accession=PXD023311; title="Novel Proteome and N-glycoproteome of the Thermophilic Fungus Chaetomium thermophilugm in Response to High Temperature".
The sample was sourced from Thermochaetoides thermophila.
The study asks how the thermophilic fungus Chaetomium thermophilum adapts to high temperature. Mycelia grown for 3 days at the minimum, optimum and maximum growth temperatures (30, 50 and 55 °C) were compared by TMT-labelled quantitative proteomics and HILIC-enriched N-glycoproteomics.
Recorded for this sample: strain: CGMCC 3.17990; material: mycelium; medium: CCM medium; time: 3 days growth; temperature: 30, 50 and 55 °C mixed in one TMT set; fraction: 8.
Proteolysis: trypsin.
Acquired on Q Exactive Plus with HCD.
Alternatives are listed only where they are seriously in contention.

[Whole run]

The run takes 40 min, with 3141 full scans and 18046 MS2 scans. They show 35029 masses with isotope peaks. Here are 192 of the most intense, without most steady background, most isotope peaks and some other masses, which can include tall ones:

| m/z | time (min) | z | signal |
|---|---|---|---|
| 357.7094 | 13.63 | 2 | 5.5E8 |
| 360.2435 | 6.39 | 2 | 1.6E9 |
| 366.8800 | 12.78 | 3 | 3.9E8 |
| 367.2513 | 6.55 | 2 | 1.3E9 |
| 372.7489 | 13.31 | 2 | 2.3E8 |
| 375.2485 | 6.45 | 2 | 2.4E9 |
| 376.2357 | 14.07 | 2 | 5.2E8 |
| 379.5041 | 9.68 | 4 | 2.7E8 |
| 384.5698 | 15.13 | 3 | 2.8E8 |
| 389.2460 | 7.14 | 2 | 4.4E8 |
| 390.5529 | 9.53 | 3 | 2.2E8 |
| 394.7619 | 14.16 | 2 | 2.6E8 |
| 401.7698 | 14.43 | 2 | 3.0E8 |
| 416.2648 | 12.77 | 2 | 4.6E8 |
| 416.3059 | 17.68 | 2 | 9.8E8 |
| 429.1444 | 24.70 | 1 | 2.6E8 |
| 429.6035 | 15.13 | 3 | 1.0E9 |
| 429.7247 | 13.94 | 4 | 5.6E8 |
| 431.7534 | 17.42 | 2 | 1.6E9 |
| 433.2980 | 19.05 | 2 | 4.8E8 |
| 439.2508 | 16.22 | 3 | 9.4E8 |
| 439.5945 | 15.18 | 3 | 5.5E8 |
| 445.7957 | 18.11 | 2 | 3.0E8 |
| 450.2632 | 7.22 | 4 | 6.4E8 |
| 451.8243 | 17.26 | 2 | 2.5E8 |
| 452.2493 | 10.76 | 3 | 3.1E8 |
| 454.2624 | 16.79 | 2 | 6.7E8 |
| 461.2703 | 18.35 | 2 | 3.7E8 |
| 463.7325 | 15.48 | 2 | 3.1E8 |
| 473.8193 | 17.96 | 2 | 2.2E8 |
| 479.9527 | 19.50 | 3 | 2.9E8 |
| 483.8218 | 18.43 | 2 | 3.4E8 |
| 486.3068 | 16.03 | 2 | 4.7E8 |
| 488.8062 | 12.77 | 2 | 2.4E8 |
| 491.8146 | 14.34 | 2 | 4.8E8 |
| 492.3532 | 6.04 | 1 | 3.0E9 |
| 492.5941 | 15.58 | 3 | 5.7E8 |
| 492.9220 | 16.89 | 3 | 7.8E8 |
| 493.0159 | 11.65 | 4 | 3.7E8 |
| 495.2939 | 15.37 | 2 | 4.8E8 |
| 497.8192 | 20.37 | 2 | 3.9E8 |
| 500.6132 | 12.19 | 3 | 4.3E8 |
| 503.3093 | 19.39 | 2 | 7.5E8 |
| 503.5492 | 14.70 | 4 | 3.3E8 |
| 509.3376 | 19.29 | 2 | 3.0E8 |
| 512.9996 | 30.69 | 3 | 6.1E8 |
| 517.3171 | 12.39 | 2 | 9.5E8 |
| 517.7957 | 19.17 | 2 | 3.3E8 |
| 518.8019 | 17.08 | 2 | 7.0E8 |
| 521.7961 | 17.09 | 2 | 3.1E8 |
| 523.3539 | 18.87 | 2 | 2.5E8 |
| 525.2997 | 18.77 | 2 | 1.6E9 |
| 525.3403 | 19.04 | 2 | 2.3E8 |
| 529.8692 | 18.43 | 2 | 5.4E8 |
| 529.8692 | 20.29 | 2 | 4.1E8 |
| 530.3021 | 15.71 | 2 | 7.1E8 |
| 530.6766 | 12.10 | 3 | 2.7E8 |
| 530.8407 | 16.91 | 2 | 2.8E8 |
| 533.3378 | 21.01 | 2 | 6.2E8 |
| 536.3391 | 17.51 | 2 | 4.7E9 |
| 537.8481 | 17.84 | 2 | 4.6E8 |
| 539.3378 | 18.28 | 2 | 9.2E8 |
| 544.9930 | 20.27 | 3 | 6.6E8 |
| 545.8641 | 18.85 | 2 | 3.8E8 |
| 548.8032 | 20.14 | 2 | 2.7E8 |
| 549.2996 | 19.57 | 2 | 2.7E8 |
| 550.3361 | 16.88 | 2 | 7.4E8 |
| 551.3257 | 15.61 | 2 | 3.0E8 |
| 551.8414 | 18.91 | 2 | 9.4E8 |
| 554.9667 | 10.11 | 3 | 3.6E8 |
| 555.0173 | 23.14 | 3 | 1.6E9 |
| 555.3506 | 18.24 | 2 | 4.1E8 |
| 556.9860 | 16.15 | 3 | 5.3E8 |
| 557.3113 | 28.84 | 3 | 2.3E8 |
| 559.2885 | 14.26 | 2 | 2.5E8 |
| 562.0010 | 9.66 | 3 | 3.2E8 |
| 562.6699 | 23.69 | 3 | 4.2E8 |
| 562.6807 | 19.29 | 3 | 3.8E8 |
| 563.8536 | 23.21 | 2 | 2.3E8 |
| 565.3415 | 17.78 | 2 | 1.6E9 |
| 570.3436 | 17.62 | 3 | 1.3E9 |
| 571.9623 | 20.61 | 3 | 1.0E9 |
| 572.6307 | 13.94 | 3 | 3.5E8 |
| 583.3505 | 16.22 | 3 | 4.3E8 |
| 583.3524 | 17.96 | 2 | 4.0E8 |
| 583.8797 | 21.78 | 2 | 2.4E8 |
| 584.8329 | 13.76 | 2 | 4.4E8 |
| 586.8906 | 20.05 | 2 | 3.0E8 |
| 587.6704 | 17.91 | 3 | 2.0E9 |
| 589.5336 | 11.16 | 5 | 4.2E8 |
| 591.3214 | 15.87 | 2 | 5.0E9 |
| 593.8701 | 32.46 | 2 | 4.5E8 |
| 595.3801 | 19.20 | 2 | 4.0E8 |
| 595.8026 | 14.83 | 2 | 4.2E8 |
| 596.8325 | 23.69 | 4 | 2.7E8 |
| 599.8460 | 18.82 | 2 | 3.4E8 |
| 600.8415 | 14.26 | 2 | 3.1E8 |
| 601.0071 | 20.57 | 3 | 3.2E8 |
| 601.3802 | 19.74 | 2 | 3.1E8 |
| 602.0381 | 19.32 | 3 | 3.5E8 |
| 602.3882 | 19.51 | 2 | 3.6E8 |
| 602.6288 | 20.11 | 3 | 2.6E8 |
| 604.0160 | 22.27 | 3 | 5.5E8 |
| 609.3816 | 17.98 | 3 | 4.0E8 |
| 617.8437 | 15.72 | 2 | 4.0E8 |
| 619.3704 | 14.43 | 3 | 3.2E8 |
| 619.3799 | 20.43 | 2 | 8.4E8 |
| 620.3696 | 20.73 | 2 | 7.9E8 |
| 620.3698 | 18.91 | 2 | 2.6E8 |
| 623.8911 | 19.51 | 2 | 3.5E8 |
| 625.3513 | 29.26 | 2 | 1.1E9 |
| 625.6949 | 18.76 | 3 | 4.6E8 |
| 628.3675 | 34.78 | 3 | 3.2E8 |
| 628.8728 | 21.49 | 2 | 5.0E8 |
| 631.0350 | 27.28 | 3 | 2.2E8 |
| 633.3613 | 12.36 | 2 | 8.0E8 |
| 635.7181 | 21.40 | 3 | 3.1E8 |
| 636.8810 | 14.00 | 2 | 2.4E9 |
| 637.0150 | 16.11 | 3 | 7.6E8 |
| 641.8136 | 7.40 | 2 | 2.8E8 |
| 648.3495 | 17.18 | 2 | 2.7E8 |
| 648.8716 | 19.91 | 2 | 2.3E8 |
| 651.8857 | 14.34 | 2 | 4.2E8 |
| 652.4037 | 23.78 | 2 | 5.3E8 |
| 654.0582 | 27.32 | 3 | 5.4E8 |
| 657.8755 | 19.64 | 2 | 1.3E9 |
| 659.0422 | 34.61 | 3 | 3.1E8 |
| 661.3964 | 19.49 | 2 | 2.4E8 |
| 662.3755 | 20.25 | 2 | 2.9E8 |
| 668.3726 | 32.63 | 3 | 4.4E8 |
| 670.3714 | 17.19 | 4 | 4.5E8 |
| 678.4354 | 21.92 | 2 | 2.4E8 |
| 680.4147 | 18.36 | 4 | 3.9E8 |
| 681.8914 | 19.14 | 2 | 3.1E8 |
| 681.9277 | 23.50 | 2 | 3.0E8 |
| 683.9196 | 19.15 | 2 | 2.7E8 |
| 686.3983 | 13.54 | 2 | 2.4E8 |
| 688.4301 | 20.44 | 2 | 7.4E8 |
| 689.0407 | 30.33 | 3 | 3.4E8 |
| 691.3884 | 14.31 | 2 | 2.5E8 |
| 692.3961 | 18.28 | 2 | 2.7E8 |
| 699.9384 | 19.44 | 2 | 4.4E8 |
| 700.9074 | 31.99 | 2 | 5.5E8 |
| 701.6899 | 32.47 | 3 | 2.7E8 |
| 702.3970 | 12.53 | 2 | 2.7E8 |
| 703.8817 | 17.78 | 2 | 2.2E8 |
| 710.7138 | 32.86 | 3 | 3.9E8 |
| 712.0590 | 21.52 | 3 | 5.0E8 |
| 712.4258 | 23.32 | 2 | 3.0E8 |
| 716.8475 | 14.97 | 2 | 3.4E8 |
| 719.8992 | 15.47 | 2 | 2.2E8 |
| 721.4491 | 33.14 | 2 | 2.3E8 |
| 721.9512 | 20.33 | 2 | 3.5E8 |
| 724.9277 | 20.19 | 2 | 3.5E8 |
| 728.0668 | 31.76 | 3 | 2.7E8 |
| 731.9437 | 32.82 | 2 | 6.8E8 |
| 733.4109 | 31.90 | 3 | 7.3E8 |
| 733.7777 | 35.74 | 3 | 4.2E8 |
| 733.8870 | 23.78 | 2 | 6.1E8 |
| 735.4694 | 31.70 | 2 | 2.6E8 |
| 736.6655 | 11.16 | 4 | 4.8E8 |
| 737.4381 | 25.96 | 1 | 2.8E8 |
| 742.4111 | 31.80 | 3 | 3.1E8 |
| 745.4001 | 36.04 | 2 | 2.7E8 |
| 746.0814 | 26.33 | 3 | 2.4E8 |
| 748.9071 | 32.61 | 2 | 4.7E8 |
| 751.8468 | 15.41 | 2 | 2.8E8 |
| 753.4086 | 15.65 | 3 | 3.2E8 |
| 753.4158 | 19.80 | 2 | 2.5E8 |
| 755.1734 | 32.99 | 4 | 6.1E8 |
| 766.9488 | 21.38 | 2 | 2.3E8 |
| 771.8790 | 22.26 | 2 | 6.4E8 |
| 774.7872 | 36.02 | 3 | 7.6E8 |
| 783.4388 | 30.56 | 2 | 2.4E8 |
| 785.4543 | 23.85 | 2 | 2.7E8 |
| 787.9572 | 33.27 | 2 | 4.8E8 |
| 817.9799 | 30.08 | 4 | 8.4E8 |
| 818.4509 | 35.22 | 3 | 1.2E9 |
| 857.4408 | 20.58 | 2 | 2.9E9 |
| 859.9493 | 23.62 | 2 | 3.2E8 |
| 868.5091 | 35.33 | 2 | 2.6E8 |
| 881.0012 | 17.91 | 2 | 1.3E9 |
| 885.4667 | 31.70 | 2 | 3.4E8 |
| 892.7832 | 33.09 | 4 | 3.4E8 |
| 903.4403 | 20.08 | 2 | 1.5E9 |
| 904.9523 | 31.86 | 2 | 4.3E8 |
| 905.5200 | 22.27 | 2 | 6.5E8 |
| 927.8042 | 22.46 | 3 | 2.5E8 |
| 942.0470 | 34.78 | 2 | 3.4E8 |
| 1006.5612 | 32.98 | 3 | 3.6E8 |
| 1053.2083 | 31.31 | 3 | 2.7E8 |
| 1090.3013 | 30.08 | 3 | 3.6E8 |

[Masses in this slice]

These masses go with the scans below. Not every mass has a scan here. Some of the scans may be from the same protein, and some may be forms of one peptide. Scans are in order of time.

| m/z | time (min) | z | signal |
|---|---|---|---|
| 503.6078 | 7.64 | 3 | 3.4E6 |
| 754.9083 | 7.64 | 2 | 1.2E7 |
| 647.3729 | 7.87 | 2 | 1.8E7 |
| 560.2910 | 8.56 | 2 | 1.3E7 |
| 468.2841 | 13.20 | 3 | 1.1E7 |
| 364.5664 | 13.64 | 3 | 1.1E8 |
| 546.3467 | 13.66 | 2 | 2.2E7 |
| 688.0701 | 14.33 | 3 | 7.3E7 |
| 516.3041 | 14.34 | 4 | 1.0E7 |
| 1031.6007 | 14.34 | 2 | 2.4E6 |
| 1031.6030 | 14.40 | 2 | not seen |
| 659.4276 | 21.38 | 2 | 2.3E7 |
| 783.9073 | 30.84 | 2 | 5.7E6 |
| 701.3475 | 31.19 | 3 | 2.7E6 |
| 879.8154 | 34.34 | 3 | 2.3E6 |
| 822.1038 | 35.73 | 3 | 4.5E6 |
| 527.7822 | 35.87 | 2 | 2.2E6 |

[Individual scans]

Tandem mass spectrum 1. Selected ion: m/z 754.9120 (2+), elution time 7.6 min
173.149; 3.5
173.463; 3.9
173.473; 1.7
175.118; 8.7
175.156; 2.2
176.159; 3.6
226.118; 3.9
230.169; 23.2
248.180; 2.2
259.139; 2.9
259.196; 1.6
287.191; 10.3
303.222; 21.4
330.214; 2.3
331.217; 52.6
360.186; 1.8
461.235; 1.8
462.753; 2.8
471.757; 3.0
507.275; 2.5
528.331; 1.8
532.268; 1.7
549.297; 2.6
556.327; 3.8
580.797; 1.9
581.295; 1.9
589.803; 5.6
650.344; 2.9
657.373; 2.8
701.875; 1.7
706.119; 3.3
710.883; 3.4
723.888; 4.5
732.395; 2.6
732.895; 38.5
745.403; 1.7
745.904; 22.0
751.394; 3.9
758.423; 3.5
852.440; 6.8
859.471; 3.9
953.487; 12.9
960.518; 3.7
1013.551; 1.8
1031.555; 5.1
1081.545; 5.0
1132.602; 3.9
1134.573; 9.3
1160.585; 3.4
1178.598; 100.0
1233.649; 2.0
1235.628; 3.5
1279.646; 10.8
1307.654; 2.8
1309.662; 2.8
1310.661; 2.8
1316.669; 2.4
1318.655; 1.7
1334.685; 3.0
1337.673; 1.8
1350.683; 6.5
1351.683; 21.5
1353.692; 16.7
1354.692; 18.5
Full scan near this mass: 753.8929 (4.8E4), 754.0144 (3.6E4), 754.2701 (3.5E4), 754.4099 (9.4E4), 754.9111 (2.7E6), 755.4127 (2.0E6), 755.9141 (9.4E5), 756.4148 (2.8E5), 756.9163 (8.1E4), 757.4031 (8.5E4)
Fragment assignments:
m/z 175.118: y1 +R
m/z 549.297: y5
m/z 650.344: y6 +T
m/z 751.394: y7 +T
m/z 852.440: y8 +T
m/z 953.487: y9 +T
m/z 1081.545: y10 +Q
m/z 1178.598: y11 +P
m/z 589.803: y11^2+
m/z 331.217: b1 +(+229.16)-T
m/z 556.327: b3 +PQ
m/z 657.373: b4 +T
m/z 758.423: b5 +T
m/z 859.471: b6 +T
m/z 960.518: b7 +T
m/z 1031.555: b8 +A
m/z 1132.602: b9 +T
m/z 1233.649: b10 +T
m/z 1334.685: b11 +T
m/z 259.139: y2-17
m/z 360.186: y3-17
m/z 461.235: y4-17
m/z 532.268: y5-17
m/z 1160.585: y11-18
m/z 580.797: y11-18^2+
m/z 581.295: y11-17^2+
m/z 1013.551: b8-18
m/z 303.222: a1
m/z 528.331: a3
m/z 745.904: precursor-18^2+
m/z 226.118: int(PQ)
m/z 230.169: intact tag
Suggested sequence: (+229.16)-TPQTTTTATTTR (90%)
Source protein: Uncharacterized protein (CTHT_0026480, G0S6J9, Chaetomium thermophilum)

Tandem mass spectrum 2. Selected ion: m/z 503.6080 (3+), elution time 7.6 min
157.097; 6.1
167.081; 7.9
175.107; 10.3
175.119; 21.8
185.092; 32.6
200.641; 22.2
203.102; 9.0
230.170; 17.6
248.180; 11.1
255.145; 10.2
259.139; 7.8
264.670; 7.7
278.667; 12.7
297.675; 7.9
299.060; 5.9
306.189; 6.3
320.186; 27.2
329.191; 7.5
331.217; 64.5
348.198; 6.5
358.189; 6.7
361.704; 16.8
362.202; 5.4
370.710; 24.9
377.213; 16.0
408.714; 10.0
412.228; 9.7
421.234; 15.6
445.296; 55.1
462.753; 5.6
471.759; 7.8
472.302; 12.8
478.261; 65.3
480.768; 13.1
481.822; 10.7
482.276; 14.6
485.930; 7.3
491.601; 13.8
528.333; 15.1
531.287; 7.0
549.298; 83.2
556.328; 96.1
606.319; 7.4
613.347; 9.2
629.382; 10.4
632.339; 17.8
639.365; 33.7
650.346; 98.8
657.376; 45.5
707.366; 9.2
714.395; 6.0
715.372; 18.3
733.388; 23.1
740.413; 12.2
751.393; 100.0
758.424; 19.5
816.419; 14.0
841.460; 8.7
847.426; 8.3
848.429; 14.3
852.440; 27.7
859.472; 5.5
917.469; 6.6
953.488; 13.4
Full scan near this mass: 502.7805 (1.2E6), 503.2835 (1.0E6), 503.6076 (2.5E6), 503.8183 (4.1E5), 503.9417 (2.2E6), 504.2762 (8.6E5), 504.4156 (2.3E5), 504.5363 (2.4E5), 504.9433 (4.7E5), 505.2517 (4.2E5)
Same neutral mass as scan 1, at another charge and at about the same time. The peaks in common include that scan's b5, b6, y1, y5, y6, y7, y8 and y9.
Fragment assignments:
m/z 175.119: y1 +R
m/z 377.213: y3 +TT
m/z 478.261: y4 +T
m/z 549.298: y5 +A
m/z 650.346: y6 +T
m/z 751.393: y7 +T
m/z 852.440: y8 +T
m/z 953.488: y9 +T
m/z 331.217: b1 +(+229.16)-T
m/z 556.328: b3 +PQ
m/z 657.376: b4 +T
m/z 758.424: b5 +T
m/z 859.472: b6 +T
m/z 259.139: y2-17
m/z 531.287: y5-18
m/z 632.339: y6-18
m/z 733.388: y7-18
m/z 639.365: b4-18
m/z 740.413: b5-18
m/z 841.460: b6-18
m/z 528.333: a3
m/z 629.382: a4
m/z 175.107: int(TT-28)
m/z 185.092: int(TT-18)
m/z 203.102: int(TT)
m/z 230.170: intact tag
Suggested sequence: (+229.16)-TPQTTTTATTTR (99%)
Source protein: Uncharacterized protein (CTHT_0026480, G0S6J9, Chaetomium thermophilum)

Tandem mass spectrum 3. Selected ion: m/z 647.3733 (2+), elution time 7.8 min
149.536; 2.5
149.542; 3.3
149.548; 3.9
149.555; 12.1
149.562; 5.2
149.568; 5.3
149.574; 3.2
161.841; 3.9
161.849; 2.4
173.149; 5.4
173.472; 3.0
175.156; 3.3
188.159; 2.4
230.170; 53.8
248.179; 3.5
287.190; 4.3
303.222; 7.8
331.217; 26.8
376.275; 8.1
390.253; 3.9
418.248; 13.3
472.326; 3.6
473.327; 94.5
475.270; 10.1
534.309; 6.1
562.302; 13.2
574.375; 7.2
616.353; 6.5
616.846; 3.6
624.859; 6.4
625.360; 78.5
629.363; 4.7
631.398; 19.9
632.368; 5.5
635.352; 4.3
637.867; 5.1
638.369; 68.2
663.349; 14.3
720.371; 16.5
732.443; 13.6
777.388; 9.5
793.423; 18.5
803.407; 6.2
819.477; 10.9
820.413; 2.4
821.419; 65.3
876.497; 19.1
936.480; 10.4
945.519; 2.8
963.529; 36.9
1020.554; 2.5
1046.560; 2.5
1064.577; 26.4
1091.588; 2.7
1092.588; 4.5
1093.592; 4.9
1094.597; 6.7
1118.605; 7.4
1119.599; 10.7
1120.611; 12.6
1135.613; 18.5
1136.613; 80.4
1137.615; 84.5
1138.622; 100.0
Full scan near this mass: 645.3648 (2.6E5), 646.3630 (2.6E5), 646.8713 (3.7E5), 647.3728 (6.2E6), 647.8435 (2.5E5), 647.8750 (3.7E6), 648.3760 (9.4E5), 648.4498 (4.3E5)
Fragment assignments:
m/z 376.275: y1 +K(+229.16)
m/z 473.327: y2 +P
m/z 574.375: y3 +T
m/z 631.398: y4 +G
m/z 732.443: y5 +T
m/z 819.477: y6 +S
m/z 876.497: y7 +G
m/z 963.529: y8 +S
m/z 331.217: b1 +(+229.16)-T
m/z 418.248: b2 +S
m/z 475.270: b3 +G
m/z 562.302: b4 +S
m/z 663.349: b5 +T
m/z 720.371: b6 +G
m/z 821.419: b7 +T
m/z 945.519: y8-18
m/z 803.407: b7-18
m/z 303.222: a1
m/z 390.253: a2
m/z 534.309: a4
m/z 635.352: a5
m/z 793.423: a7
m/z 638.369: precursor-18^2+
m/z 230.170: intact tag
Suggested sequence: (+229.16)-TSGSTGTPK(+229.16) (99%)
Source protein: AMP-dependent synthetase/ligase domain-containing protein (CTHT_0030170, G0S3P9, Chaetomium thermophilum)

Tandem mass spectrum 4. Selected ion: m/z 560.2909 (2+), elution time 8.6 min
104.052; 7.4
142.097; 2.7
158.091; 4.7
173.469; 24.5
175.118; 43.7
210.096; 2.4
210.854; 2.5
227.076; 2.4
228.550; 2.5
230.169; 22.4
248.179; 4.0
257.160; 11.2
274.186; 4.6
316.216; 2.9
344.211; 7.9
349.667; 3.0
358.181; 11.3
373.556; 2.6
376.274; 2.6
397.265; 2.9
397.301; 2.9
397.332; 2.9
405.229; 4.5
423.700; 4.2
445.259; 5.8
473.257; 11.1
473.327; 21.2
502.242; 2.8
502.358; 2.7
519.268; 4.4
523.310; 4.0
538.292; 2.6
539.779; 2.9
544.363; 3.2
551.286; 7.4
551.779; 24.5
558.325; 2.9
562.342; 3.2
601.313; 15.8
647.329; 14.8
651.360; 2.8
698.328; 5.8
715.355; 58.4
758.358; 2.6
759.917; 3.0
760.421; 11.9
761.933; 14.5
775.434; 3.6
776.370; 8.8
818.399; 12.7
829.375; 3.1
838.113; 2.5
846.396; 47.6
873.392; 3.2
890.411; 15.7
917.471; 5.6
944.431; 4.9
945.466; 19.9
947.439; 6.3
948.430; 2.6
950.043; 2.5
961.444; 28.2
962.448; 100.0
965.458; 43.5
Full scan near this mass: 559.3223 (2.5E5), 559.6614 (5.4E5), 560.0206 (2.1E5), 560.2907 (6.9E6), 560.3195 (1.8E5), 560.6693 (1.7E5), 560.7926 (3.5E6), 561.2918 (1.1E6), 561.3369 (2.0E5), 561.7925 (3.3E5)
Fragment assignments:
m/z 175.118: y1 +R
m/z 274.186: y2 +V
m/z 405.229: y3 +M
m/z 519.268: y4 +N
m/z 647.329: y5 +Q
m/z 776.370: y6 +E
m/z 344.211: b1 +(+229.16)-N
m/z 473.257: b2 +E
m/z 601.313: b3 +Q
m/z 715.355: b4 +N
m/z 846.396: b5 +M
m/z 945.466: b6 +V
m/z 158.091: y1-17
m/z 257.160: y2-17
m/z 502.242: y4-17
m/z 758.358: y6-18
m/z 698.328: b4-17
m/z 829.375: b5-17
m/z 316.216: a1
m/z 445.259: a2
m/z 818.399: a5
m/z 917.471: a6
m/z 551.286: precursor-18^2+
m/z 551.779: precursor-17^2+
m/z 104.052: imm. M
m/z 230.169: intact tag
Suggested sequence: (+229.16)-NEQNMVR (99%)
Source protein: Iron-sulfur cluster assembly factor IBA57 homolog, mitochondrial (CTHT_0070650, G0SHN3, Chaetomium thermophilum)

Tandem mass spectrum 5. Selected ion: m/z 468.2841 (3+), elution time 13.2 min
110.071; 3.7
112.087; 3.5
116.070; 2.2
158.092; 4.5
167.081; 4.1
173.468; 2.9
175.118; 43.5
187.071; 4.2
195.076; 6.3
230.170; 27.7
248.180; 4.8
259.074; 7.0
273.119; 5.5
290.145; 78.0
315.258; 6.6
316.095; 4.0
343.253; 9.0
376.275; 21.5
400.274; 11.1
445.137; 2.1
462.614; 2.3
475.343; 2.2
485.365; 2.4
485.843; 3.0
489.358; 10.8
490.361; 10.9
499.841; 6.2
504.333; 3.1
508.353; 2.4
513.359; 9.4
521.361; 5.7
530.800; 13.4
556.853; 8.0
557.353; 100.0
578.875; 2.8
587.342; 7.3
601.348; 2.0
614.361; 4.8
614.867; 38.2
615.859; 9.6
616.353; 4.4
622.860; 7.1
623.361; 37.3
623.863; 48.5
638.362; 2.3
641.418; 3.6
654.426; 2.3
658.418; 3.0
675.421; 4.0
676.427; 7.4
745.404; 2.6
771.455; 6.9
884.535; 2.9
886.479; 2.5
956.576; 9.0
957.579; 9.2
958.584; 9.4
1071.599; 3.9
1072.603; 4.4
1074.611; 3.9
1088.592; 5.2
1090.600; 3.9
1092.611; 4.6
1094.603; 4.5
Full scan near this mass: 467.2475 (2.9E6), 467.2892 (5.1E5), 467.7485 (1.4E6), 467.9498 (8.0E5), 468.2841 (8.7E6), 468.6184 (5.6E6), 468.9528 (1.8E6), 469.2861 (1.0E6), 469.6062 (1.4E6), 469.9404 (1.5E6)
Fragment assignments:
m/z 175.118: y1 +R
m/z 290.145: y2 +D
m/z 530.800: y7^2+
m/z 343.253: b1 +(+229.16)-I
m/z 400.274: b2 +G
m/z 513.359: b3 +L
m/z 641.418: b4 +Q
m/z 499.841: b5^2+ +K(+229.16)
m/z 557.353: b6^2+ +D
m/z 614.867: b7^2+ +D
m/z 158.092: y1-17
m/z 273.119: y2-17
m/z 745.404: y4-17
m/z 315.258: a1
m/z 485.365: a3
m/z 601.348: int(QK(+229.16)D)
m/z 112.087: imm. R-17
m/z 230.170: intact tag
Suggested sequence: (+229.16)-IGLQK(+229.16)DDR (99%)
Source protein: AMP-dependent synthetase/ligase domain-containing protein (CTHT_0030170, G0S3P9, Chaetomium thermophilum)

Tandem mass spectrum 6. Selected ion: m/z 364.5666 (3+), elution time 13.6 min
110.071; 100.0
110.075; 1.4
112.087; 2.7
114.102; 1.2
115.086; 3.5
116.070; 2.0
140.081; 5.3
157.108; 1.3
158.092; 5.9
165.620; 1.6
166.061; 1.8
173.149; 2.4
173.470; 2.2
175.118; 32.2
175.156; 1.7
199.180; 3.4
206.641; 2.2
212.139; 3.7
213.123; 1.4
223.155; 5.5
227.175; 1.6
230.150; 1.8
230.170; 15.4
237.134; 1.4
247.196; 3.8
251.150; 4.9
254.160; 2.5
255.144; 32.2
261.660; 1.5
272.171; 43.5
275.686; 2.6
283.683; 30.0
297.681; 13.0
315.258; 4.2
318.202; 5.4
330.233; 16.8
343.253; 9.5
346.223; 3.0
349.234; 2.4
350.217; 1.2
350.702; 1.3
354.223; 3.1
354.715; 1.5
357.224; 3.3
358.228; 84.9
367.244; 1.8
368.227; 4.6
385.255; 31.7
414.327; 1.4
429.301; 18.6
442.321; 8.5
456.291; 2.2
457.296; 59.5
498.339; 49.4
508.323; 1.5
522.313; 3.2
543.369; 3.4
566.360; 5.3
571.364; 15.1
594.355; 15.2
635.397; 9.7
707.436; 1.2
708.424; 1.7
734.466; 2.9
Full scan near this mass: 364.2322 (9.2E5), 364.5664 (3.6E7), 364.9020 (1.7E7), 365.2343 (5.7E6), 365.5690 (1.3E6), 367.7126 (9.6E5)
Fragment assignments:
m/z 175.118: y1 +R
m/z 272.171: y2 +P
m/z 385.255: y3 +L
m/z 498.339: y4 +L
m/z 635.397: y5 +H
m/z 318.202: y5^2+
m/z 734.466: y6 +V
m/z 358.228: b1 +(+229.16)-Q
m/z 457.296: b2 +V
m/z 594.355: b3 +H
m/z 297.681: b3^2+
m/z 707.436: b4 +L
m/z 354.223: b4^2+
m/z 157.108: y1-18
m/z 158.092: y1-17
m/z 254.160: y2-18
m/z 255.144: y2-17
m/z 367.244: y3-18
m/z 368.227: y3-17
m/z 330.233: a1
m/z 429.301: a2
m/z 566.360: a3
m/z 199.180: int(LL-28)
m/z 223.155: int(HL-28)
m/z 227.175: int(LL)
m/z 237.134: int(VH)
m/z 251.150: int(HL)
m/z 350.217: int(VHL)
m/z 110.071: imm. H
m/z 112.087: imm. R-17
m/z 230.170: intact tag
Suggested sequence: (+229.16)-QVHLLPR (99%)
Source protein: AMP-dependent synthetase/ligase domain-containing protein (CTHT_0030170, G0S3P9, Chaetomium thermophilum)

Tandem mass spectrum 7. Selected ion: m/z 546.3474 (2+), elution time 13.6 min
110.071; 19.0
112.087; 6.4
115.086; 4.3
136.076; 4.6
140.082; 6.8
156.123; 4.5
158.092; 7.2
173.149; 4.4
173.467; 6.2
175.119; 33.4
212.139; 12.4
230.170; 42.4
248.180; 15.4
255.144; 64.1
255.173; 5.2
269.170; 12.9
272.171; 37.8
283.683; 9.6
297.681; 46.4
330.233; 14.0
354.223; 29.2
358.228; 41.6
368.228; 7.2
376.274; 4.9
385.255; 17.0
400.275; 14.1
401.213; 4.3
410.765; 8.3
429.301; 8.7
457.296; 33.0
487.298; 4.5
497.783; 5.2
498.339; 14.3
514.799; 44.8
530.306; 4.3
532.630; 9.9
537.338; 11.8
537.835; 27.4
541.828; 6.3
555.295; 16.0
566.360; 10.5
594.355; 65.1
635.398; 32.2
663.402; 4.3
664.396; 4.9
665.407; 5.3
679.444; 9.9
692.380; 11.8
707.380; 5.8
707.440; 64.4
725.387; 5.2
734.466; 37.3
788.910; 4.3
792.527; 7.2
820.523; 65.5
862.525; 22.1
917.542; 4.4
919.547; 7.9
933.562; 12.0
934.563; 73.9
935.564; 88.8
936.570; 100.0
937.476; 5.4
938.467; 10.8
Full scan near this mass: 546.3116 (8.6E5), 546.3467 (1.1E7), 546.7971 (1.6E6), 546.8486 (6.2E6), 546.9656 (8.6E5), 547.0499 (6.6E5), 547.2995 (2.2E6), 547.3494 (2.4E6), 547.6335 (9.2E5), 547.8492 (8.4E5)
Same neutral mass as scan 6, in a different charge state and at about the same time. The peaks in common include that scan's b4, b4^2+, y1, y2, y3, y4, y5 and y6.
Fragment assignments:
m/z 175.119: y1 +R
m/z 272.171: y2 +P
m/z 385.255: y3 +L
m/z 498.339: y4 +L
m/z 635.398: y5 +H
m/z 734.466: y6 +V
m/z 358.228: b1 +(+229.16)-Q
m/z 457.296: b2 +V
m/z 594.355: b3 +H
m/z 707.440: b4 +L
m/z 354.223: b4^2+
m/z 820.523: b5 +L
m/z 410.765: b5^2+
m/z 158.092: y1-17
m/z 255.144: y2-17
m/z 368.228: y3-17
m/z 330.233: a1
m/z 429.301: a2
m/z 566.360: a3
m/z 679.444: a4
m/z 792.527: a5
m/z 537.338: precursor-18^2+
m/z 537.835: precursor-17^2+
m/z 110.071: imm. H
m/z 112.087: imm. R-17
m/z 230.170: intact tag
Suggested sequence: (+229.16)-QVHLLPR (99%)
Source protein: AMP-dependent synthetase/ligase domain-containing protein (CTHT_0030170, G0S3P9, Chaetomium thermophilum)

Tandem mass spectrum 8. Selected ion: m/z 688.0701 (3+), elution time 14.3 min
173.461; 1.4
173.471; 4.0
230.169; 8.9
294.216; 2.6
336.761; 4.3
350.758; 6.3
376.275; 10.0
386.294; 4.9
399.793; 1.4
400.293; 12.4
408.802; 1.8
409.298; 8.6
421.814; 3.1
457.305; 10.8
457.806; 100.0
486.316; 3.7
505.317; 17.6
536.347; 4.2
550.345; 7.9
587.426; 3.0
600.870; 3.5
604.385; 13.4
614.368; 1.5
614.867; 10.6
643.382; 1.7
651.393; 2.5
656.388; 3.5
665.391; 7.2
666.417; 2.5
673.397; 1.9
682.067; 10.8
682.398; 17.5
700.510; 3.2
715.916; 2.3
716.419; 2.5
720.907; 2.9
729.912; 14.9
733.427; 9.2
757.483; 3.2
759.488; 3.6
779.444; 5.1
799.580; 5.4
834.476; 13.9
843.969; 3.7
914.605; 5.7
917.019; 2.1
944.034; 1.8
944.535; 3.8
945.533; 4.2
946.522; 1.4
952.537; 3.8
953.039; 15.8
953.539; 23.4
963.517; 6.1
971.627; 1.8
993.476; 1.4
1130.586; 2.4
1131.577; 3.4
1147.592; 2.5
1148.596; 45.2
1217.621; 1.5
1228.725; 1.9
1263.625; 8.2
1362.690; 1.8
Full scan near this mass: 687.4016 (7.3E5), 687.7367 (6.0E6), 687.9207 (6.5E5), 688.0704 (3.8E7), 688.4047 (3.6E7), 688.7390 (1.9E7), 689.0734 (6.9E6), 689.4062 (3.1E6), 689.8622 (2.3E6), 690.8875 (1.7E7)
Fragment assignments:
m/z 376.275: y1 +K(+229.16)
m/z 505.317: y2 +E
m/z 604.385: y3 +V
m/z 733.427: y4 +E
m/z 834.476: y5 +T
m/z 963.517: y6 +E
m/z 1148.596: y8 +GQ
m/z 1263.625: y9 +N(+0.98)
m/z 1362.690: y10 +V
m/z 587.426: b1 +(+229.16)-K(+229.16)
m/z 294.216: b1^2+
m/z 700.510: b2 +I
m/z 350.758: b2^2+
m/z 799.580: b3 +V
m/z 400.293: b3^2+
m/z 914.605: b4 +N(+0.98)
m/z 457.806: b4^2+
m/z 971.627: b5 +G
m/z 486.316: b5^2+
m/z 550.345: b6^2+ +Q
m/z 1228.725: b7 +E
m/z 614.867: b7^2+
m/z 665.391: b8^2+ +T
m/z 729.912: b9^2+ +E
m/z 779.444: b10^2+ +V
m/z 843.969: b11^2+ +E
m/z 1130.586: y8-18
m/z 1131.577: y8-17
m/z 656.388: b8-18^2+
m/z 720.907: b9-18^2+
m/z 682.067: precursor-18^3+
m/z 682.398: precursor-17^3+
m/z 230.169: intact tag
Suggested sequence: (+229.16)-K(+229.16)IVN(+0.98)GQETEVEK(+229.16) (99%)
Source protein: AMP-dependent synthetase/ligase domain-containing protein (CTHT_0030170, G0S3P9, Chaetomium thermophilum)

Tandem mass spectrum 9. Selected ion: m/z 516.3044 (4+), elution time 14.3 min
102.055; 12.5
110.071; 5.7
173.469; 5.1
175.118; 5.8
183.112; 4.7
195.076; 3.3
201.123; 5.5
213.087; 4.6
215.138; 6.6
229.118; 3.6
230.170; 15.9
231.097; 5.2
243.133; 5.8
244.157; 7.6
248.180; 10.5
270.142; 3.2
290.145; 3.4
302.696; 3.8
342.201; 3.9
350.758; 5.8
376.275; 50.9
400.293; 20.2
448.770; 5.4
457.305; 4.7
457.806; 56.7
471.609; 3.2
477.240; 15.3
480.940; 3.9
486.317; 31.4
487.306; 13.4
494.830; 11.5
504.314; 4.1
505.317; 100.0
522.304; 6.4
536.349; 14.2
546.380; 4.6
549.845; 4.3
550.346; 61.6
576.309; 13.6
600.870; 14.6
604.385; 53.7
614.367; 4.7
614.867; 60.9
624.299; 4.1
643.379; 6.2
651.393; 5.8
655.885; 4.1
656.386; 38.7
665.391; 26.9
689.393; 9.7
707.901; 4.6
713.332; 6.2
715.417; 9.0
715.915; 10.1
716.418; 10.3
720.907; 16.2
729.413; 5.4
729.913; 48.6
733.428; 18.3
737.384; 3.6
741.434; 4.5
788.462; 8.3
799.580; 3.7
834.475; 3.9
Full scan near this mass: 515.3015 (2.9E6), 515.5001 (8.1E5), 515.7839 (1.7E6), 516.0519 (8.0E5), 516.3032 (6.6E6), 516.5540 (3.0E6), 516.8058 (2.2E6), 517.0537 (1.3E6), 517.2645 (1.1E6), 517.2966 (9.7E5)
The same neutral mass as scan 8, at another charge and at about the same time. Shared peaks include that scan's b7^2+, b8^2+, b9^2+, y1, y2, y3, y4 and y5.
Fragment assignments:
m/z 376.275: y1 +K(+229.16)
m/z 505.317: y2 +E
m/z 604.385: y3 +V
m/z 302.696: y3^2+
m/z 733.428: y4 +E
m/z 834.475: y5 +T
m/z 350.758: b2^2+ +(+229.16)-K(+229.16)I
m/z 799.580: b3 +V
m/z 400.293: b3^2+
m/z 457.806: b4^2+ +N(+0.98)
m/z 486.317: b5^2+ +G
m/z 550.346: b6^2+ +Q
m/z 614.867: b7^2+ +E
m/z 665.391: b8^2+ +T
m/z 729.913: b9^2+ +E
m/z 487.306: y2-18
m/z 244.157: y2-18^2+
m/z 715.417: y4-18
m/z 656.386: b8-18^2+
m/z 720.907: b9-18^2+
m/z 201.123: int(EV-28)
m/z 213.087: int(ET-18)
m/z 229.118: int(EV)
m/z 231.097: int(ET)
m/z 102.055: imm. E
m/z 230.170: intact tag
Suggested sequence: (+229.16)-K(+229.16)IVN(+0.98)GQETEVEK(+229.16) (99%)
Source protein: AMP-dependent synthetase/ligase domain-containing protein (CTHT_0030170, G0S3P9, Chaetomium thermophilum)

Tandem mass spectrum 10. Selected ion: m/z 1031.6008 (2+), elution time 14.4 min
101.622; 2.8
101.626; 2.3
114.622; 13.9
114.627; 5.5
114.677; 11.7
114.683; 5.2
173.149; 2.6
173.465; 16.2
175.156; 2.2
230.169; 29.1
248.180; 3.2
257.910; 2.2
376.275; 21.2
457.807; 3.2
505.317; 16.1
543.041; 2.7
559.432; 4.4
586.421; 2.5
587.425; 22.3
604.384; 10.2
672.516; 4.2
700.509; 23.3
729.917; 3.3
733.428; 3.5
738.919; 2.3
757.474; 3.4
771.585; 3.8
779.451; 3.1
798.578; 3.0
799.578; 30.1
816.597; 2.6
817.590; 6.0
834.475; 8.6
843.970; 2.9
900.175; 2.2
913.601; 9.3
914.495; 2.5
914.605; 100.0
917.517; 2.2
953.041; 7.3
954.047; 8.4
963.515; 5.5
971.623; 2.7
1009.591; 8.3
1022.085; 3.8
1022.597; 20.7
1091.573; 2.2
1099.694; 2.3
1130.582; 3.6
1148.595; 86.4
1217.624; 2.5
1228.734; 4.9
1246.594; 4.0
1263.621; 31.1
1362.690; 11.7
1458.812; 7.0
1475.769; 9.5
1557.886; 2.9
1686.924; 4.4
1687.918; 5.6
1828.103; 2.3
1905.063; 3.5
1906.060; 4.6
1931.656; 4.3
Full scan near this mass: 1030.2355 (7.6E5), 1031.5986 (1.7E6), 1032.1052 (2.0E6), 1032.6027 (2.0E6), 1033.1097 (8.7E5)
Same neutral mass as scan 8, in a different charge state and at about the same time. Shared peaks include scan 8's y2, y3, y4, y5, y6, y8, y9 and y10.
Fragment assignments:
m/z 376.275: y1 +K(+229.16)
m/z 505.317: y2 +E
m/z 604.384: y3 +V
m/z 733.428: y4 +E
m/z 834.475: y5 +T
m/z 963.515: y6 +E
m/z 1091.573: y7 +Q
m/z 1148.595: y8 +G
m/z 1263.621: y9 +N(+0.98)
m/z 1362.690: y10 +V
m/z 1475.769: y11 +I
m/z 587.425: b1 +(+229.16)-K(+229.16)
m/z 700.509: b2 +I
m/z 799.578: b3 +V
m/z 914.605: b4 +N(+0.98)
m/z 971.623: b5 +G
m/z 1228.734: b7 +QE
m/z 1458.812: b9 +TE
m/z 729.917: b9^2+
m/z 1557.886: b10 +V
m/z 779.451: b10^2+
m/z 1686.924: b11 +E
m/z 843.970: b11^2+
m/z 1130.582: y8-18
m/z 1246.594: y9-17
m/z 559.432: a1
m/z 672.516: a2
m/z 771.585: a3
m/z 1022.597: precursor-18^2+
m/z 230.169: intact tag
m/z 1687.918: b11 isotope
Suggested sequence: (+229.16)-K(+229.16)IVN(+0.98)GQETEVEK(+229.16) (99%)
Source protein: AMP-dependent synthetase/ligase domain-containing protein (CTHT_0030170, G0S3P9, Chaetomium thermophilum)

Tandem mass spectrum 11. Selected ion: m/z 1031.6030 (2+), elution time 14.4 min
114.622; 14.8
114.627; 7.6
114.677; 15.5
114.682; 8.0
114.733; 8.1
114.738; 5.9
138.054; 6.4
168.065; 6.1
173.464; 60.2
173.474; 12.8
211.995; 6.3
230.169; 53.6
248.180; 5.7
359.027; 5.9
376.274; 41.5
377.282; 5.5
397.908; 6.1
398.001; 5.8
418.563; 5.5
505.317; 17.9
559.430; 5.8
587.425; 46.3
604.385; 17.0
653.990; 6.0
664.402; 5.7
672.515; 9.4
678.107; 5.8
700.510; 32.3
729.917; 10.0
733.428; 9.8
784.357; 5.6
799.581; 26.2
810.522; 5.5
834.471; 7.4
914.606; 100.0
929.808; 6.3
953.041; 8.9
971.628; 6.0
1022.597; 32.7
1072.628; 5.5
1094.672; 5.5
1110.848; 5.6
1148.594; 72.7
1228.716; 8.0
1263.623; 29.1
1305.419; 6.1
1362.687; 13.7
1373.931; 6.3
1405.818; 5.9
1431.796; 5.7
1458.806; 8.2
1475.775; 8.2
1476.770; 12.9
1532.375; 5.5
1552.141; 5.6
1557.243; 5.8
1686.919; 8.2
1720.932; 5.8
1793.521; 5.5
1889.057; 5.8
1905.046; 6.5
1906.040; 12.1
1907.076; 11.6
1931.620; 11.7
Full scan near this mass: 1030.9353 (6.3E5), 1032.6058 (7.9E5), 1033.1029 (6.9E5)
Same neutral mass as scan 9, at another charge and at about the same time. Shared peaks include scan 9's b3, b9^2+, y1, y2, y3, y4 and y5.
Fragment assignments:
m/z 376.274: y1 +K(+229.16)
m/z 505.317: y2 +E
m/z 604.385: y3 +V
m/z 733.428: y4 +E
m/z 834.471: y5 +T
m/z 1148.594: y8 +GQE
m/z 1263.623: y9 +N(+0.98)
m/z 1362.687: y10 +V
m/z 1475.775: y11 +I
m/z 587.425: b1 +(+229.16)-K(+229.16)
m/z 700.510: b2 +I
m/z 799.581: b3 +V
m/z 914.606: b4 +N(+0.98)
m/z 971.628: b5 +G
m/z 1228.716: b7 +QE
m/z 1458.806: b9 +TE
m/z 729.917: b9^2+
m/z 1686.919: b11 +VE
m/z 559.430: a1
m/z 672.515: a2
m/z 1022.597: precursor-18^2+
m/z 230.169: intact tag
m/z 1476.770: y11 isotope
Suggested sequence: (+229.16)-K(+229.16)IVN(+0.98)GQETEVEK(+229.16) (99%)
Source protein: AMP-dependent synthetase/ligase domain-containing protein (CTHT_0030170, G0S3P9, Chaetomium thermophilum)

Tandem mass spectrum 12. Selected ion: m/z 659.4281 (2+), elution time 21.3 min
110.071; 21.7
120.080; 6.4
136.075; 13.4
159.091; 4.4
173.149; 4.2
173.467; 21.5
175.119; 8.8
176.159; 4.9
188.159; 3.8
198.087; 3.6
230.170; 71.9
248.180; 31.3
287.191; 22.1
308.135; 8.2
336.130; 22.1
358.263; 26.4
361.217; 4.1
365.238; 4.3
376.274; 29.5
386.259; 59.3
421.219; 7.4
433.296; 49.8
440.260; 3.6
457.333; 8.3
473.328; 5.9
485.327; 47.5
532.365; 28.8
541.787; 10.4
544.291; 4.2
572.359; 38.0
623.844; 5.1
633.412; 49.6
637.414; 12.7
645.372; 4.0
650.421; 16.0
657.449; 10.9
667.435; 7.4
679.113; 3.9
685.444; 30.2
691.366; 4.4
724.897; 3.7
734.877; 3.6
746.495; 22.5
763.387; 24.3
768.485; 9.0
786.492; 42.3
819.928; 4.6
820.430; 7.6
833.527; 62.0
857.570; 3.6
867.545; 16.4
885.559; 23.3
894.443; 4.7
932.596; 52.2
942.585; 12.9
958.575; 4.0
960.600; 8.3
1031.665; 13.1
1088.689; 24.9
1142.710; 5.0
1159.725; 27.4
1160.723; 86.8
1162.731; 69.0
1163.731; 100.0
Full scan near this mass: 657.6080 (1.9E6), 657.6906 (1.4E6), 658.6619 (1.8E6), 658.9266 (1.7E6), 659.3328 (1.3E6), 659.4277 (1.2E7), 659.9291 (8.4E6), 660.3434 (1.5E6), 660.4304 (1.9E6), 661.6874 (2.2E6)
Fragment assignments:
m/z 376.274: y1 +K(+229.16)
m/z 433.296: y2 +G
m/z 532.365: y3 +V
m/z 633.412: y4 +T
m/z 746.495: y5 +L
m/z 833.527: y6 +S
m/z 932.596: y7 +V
m/z 1031.665: y8 +V
m/z 287.191: b1 +(+229.16)-G
m/z 386.259: b2 +V
m/z 485.327: b3 +V
m/z 572.359: b4 +S
m/z 685.444: b5 +L
m/z 786.492: b6 +T
m/z 885.559: b7 +V
m/z 942.585: b8 +G
m/z 365.238: y5-17^2+
m/z 667.435: b5-18
m/z 768.485: b6-18
m/z 867.545: b7-18
m/z 358.263: a2
m/z 457.333: a3
m/z 657.449: a5
m/z 650.421: precursor-18^2+
m/z 230.170: intact tag
Suggested sequence: (+229.16)-GVVSLTVGK(+229.16) (99%)
Source protein: Chitin biosynthesis protein (CTHT_0012620, G0S177, Chaetomium thermophilum)

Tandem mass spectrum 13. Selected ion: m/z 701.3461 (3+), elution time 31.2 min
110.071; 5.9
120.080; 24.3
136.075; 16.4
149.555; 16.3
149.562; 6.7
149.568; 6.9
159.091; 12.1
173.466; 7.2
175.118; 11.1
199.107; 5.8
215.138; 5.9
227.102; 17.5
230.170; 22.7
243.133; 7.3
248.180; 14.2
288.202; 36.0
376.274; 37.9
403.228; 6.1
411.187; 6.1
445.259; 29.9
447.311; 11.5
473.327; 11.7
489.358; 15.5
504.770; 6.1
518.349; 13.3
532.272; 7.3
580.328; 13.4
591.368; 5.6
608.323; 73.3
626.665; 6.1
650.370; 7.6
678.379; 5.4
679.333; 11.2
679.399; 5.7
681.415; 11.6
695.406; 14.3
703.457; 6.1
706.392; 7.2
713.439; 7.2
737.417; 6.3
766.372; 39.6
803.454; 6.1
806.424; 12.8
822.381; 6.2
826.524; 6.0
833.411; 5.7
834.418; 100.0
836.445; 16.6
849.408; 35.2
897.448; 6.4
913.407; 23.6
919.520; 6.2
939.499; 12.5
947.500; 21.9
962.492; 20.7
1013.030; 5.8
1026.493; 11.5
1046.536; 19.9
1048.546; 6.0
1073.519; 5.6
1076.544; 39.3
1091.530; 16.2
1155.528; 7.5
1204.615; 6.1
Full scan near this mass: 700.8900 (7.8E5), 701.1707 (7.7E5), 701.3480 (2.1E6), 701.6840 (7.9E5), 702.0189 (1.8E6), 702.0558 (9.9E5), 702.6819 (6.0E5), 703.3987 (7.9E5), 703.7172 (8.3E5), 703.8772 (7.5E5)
Fragment assignments:
m/z 175.118: y1 +R
m/z 288.202: y2 +L
m/z 403.228: y3 +D
m/z 532.272: y4 +E
m/z 679.333: y5 +F
m/z 766.372: y6 +S
m/z 913.407: y7 +M(+15.99)
m/z 1026.493: y8 +I
m/z 1155.528: y9 +E
m/z 445.259: b2 +(+229.16)-SQ
m/z 608.323: b3 +Y
m/z 834.418: b5 +PE
m/z 947.500: b6 +I
m/z 1076.544: b7 +E
m/z 849.408: y7-64
m/z 962.492: y8-64
m/z 1091.530: y9-64
m/z 1204.615: y10-64
m/z 580.328: a3
m/z 806.424: a5
m/z 1048.546: a7
m/z 199.107: int(PE-28)
m/z 215.138: int(EI-28)
m/z 227.102: int(PE)
m/z 243.133: int(EI)
m/z 120.080: imm. F
m/z 136.075: imm. Y
m/z 230.170: intact tag
Suggested sequence: (+229.16)-SQYPEIEIM(+15.99)SFEDLR (99%)
Source protein: AMP-dependent synthetase/ligase domain-containing protein (CTHT_0030170, G0S3P9, Chaetomium thermophilum)

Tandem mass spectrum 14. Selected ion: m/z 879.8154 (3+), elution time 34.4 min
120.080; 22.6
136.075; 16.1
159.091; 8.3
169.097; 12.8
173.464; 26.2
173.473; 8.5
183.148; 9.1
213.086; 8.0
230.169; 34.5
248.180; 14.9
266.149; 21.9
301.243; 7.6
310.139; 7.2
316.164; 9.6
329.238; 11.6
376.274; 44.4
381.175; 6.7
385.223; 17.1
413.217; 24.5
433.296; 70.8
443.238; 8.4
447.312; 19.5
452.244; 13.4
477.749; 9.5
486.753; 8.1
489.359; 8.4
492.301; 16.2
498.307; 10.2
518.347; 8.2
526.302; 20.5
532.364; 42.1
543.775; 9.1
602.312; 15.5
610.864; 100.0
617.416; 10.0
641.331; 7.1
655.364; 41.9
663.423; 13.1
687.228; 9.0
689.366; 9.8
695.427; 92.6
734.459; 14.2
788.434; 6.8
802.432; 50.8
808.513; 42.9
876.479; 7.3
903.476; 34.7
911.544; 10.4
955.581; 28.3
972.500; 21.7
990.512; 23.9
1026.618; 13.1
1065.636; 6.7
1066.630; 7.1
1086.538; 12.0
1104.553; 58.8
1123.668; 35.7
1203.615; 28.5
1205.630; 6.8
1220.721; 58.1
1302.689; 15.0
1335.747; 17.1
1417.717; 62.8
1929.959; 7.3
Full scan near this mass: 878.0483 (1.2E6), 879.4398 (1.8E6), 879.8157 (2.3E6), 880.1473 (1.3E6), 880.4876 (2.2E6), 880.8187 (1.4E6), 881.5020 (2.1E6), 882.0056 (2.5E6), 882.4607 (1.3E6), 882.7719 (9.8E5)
Fragment assignments:
m/z 376.274: y1 +K(+229.16)
m/z 433.296: y2 +G
m/z 532.364: y3 +V
m/z 695.427: y4 +Y
m/z 808.513: y5 +I
m/z 955.581: y6 +F
m/z 1026.618: y7 +A
m/z 1123.668: y8 +P
m/z 1220.721: y9 +P
m/z 610.864: y9^2+
m/z 1335.747: y10 +D
m/z 329.238: b1 +(+229.16)-V
m/z 492.301: b2 +Y
m/z 655.364: b3 +Y
m/z 802.432: b4 +F
m/z 903.476: b5 +T
m/z 990.512: b6 +S
m/z 1104.553: b7 +N
m/z 1203.615: b8 +V
m/z 1302.689: b9 +V
m/z 1417.717: b10 +D
m/z 972.500: b6-18
m/z 1086.538: b7-18
m/z 301.243: a1
m/z 169.097: int(PA)
m/z 213.086: int(DP)
m/z 266.149: int(PPA)
m/z 310.139: int(DPP)
m/z 316.164: int(PAF)
m/z 381.175: int(DPPA)
m/z 413.217: int(PPAF)
m/z 526.302: int(PPAFI)
m/z 689.366: int(PPAFIY)
m/z 120.080: imm. F
m/z 136.075: imm. Y
m/z 230.169: intact tag
Suggested sequence: (+229.16)-VYYFTSNVVDPPAFIYVGK(+229.16) (99%)
Source protein: NFACT RNA-binding domain-containing protein (CTHT_0002520, G0RZC9, Chaetomium thermophilum)

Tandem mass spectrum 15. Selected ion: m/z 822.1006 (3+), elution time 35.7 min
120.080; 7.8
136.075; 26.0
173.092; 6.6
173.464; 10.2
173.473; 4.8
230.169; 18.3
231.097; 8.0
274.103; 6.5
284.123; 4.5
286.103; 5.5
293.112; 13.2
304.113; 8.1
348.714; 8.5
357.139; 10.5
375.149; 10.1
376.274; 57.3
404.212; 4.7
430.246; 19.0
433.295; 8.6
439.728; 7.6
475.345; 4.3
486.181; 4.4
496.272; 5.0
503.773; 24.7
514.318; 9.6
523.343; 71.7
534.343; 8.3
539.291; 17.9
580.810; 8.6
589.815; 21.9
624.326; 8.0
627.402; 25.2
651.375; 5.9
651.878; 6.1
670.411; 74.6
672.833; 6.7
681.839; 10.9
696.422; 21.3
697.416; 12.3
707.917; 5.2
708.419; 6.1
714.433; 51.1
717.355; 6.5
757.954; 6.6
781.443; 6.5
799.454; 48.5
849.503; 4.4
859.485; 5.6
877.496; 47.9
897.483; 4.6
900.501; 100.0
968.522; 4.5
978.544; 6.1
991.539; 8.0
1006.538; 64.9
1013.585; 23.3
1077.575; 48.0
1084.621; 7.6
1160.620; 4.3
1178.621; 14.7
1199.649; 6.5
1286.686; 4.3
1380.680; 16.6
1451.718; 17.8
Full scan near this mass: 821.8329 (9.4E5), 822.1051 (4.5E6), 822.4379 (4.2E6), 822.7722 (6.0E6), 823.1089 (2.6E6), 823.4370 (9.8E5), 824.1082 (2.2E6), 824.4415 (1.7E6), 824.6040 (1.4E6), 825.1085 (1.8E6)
Fragment assignments:
m/z 376.274: y1 +K(+229.16)
m/z 523.343: y2 +F
m/z 670.411: y3 +F
m/z 799.454: y4 +E
m/z 900.501: y5 +T
m/z 1013.585: y6 +I
m/z 1084.621: y7 +A
m/z 1199.649: y8 +D
m/z 1286.686: y9 +S
m/z 514.318: b3 +(+229.16)-LGN
m/z 627.402: b4 +L
m/z 714.433: b5 +S
m/z 877.496: b6 +Y
m/z 1006.538: b7 +E
m/z 1077.575: b8 +A
m/z 1178.621: b9 +T
m/z 1380.680: b11 +SD
m/z 1451.718: b12 +A
m/z 781.443: y4-18
m/z 696.422: b5-18
m/z 859.485: b6-18
m/z 1160.620: b9-18
m/z 849.503: a6
m/z 978.544: a7
m/z 173.092: int(AT)
m/z 231.097: int(TE)
m/z 274.103: int(SDA)
m/z 286.103: int(TSD-18)
m/z 293.112: int(YE)
m/z 304.113: int(TSD)
m/z 375.149: int(ATSD)
m/z 120.080: imm. F
m/z 136.075: imm. Y
m/z 230.169: intact tag
Suggested sequence: (+229.16)-LGNLSYEATSDAITEFFK(+229.16) (99%)
Source protein: Translation initiation factor 4B-like protein (CTHT_0026950, G0S6U9, Chaetomium thermophilum)

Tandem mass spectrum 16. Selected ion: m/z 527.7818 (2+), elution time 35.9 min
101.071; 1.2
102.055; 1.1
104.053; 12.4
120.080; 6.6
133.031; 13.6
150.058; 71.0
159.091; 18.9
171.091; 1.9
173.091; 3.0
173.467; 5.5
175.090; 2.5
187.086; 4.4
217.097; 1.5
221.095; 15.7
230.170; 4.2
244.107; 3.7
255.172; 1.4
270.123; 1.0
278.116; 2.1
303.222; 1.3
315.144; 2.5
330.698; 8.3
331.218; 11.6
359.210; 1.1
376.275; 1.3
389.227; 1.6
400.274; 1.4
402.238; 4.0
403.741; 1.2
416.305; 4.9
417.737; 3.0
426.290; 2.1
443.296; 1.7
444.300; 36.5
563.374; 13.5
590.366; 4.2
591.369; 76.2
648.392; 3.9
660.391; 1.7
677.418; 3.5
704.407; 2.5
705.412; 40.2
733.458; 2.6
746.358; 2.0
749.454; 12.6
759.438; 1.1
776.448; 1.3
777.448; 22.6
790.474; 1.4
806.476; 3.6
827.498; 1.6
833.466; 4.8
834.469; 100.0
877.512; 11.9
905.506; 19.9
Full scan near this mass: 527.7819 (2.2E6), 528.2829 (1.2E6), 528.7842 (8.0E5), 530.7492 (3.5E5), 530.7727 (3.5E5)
Fragment assignments:
m/z 150.058: y1 +M
m/z 221.095: y2 +A
m/z 278.116: y3 +G
m/z 331.218: b1 +(+229.16)-T
m/z 444.300: b2 +L
m/z 591.369: b3 +F
m/z 777.448: b4 +W
m/z 834.469: b5 +G
m/z 905.506: b6 +A
m/z 426.290: b2-18
m/z 759.438: b4-18
m/z 303.222: a1
m/z 416.305: a2
m/z 563.374: a3
m/z 749.454: a4
m/z 806.476: a5
m/z 877.512: a6
m/z 244.107: int(WG)
m/z 315.144: int(WGA)
m/z 104.053: imm. M
m/z 120.080: imm. F
m/z 159.091: imm. W
m/z 230.170: intact tag
Suggested sequence: (+229.16)-TLFWGAM (99%)
Source protein: AMP-dependent synthetase/ligase domain-containing protein (CTHT_0030170, G0S3P9, Chaetomium thermophilum)

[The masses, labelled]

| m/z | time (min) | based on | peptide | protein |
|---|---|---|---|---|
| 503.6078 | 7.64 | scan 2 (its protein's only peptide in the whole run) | (+229.16)-TPQTTTTATTTR | Uncharacterized protein (G0S6J9) (rests on one peptide) |
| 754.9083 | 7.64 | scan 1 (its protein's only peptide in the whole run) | (+229.16)-TPQTTTTATTTR | Uncharacterized protein (G0S6J9) (rests on one peptide) |
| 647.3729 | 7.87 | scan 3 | (+229.16)-TSGSTGTPK(+229.16) | AMP-dependent synthetase/ligase domain-containing protein (G0S3P9) |
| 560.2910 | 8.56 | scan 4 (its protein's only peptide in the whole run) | (+229.16)-NEQNMVR | Iron-sulfur cluster assembly factor IBA57 homolog, mitochondrial (G0SHN3) (rests on one peptide) |
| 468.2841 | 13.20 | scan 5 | (+229.16)-IGLQK(+229.16)DDR | AMP-dependent synthetase/ligase domain-containing protein (G0S3P9) |
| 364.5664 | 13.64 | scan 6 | (+229.16)-QVHLLPR | AMP-dependent synthetase/ligase domain-containing protein (G0S3P9) |
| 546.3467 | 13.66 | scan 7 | (+229.16)-QVHLLPR | AMP-dependent synthetase/ligase domain-containing protein (G0S3P9) |
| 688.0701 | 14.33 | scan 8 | (+229.16)-K(+229.16)IVN(+0.98)GQETEVEK(+229.16) | AMP-dependent synthetase/ligase domain-containing protein (G0S3P9) |
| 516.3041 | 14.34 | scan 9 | (+229.16)-K(+229.16)IVN(+0.98)GQETEVEK(+229.16) | AMP-dependent synthetase/ligase domain-containing protein (G0S3P9) |
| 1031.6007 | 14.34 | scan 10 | (+229.16)-K(+229.16)IVN(+0.98)GQETEVEK(+229.16) | AMP-dependent synthetase/ligase domain-containing protein (G0S3P9) |
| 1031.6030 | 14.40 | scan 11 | (+229.16)-K(+229.16)IVN(+0.98)GQETEVEK(+229.16) | AMP-dependent synthetase/ligase domain-containing protein (G0S3P9) |
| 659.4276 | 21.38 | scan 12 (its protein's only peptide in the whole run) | (+229.16)-GVVSLTVGK(+229.16) | Chitin biosynthesis protein (G0S177) (rests on one peptide) |
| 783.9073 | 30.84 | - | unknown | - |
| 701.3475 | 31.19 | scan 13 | (+229.16)-SQYPEIEIM(+15.99)SFEDLR | AMP-dependent synthetase/ligase domain-containing protein (G0S3P9) |
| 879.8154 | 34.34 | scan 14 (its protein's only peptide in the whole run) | (+229.16)-VYYFTSNVVDPPAFIYVGK(+229.16) | NFACT RNA-binding domain-containing protein (G0RZC9) (rests on one peptide) |
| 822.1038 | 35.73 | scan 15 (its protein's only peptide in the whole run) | (+229.16)-LGNLSYEATSDAITEFFK(+229.16) | Translation initiation factor 4B-like protein (G0S6U9) (rests on one peptide) |
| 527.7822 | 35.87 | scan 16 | (+229.16)-TLFWGAM | AMP-dependent synthetase/ligase domain-containing protein (G0S3P9) |

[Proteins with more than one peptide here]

- Scans 3, 5, 6, 7, 8, 9, 10, 11, 13 and 16: 6 peptides of AMP-dependent synthetase/ligase domain-containing protein (CTHT_0030170, G0S3P9, Chaetomium thermophilum). These scans cover residues 4-10, 89-100, 132-139, 229-243, 267-275 and 385-391 of its 694 residues.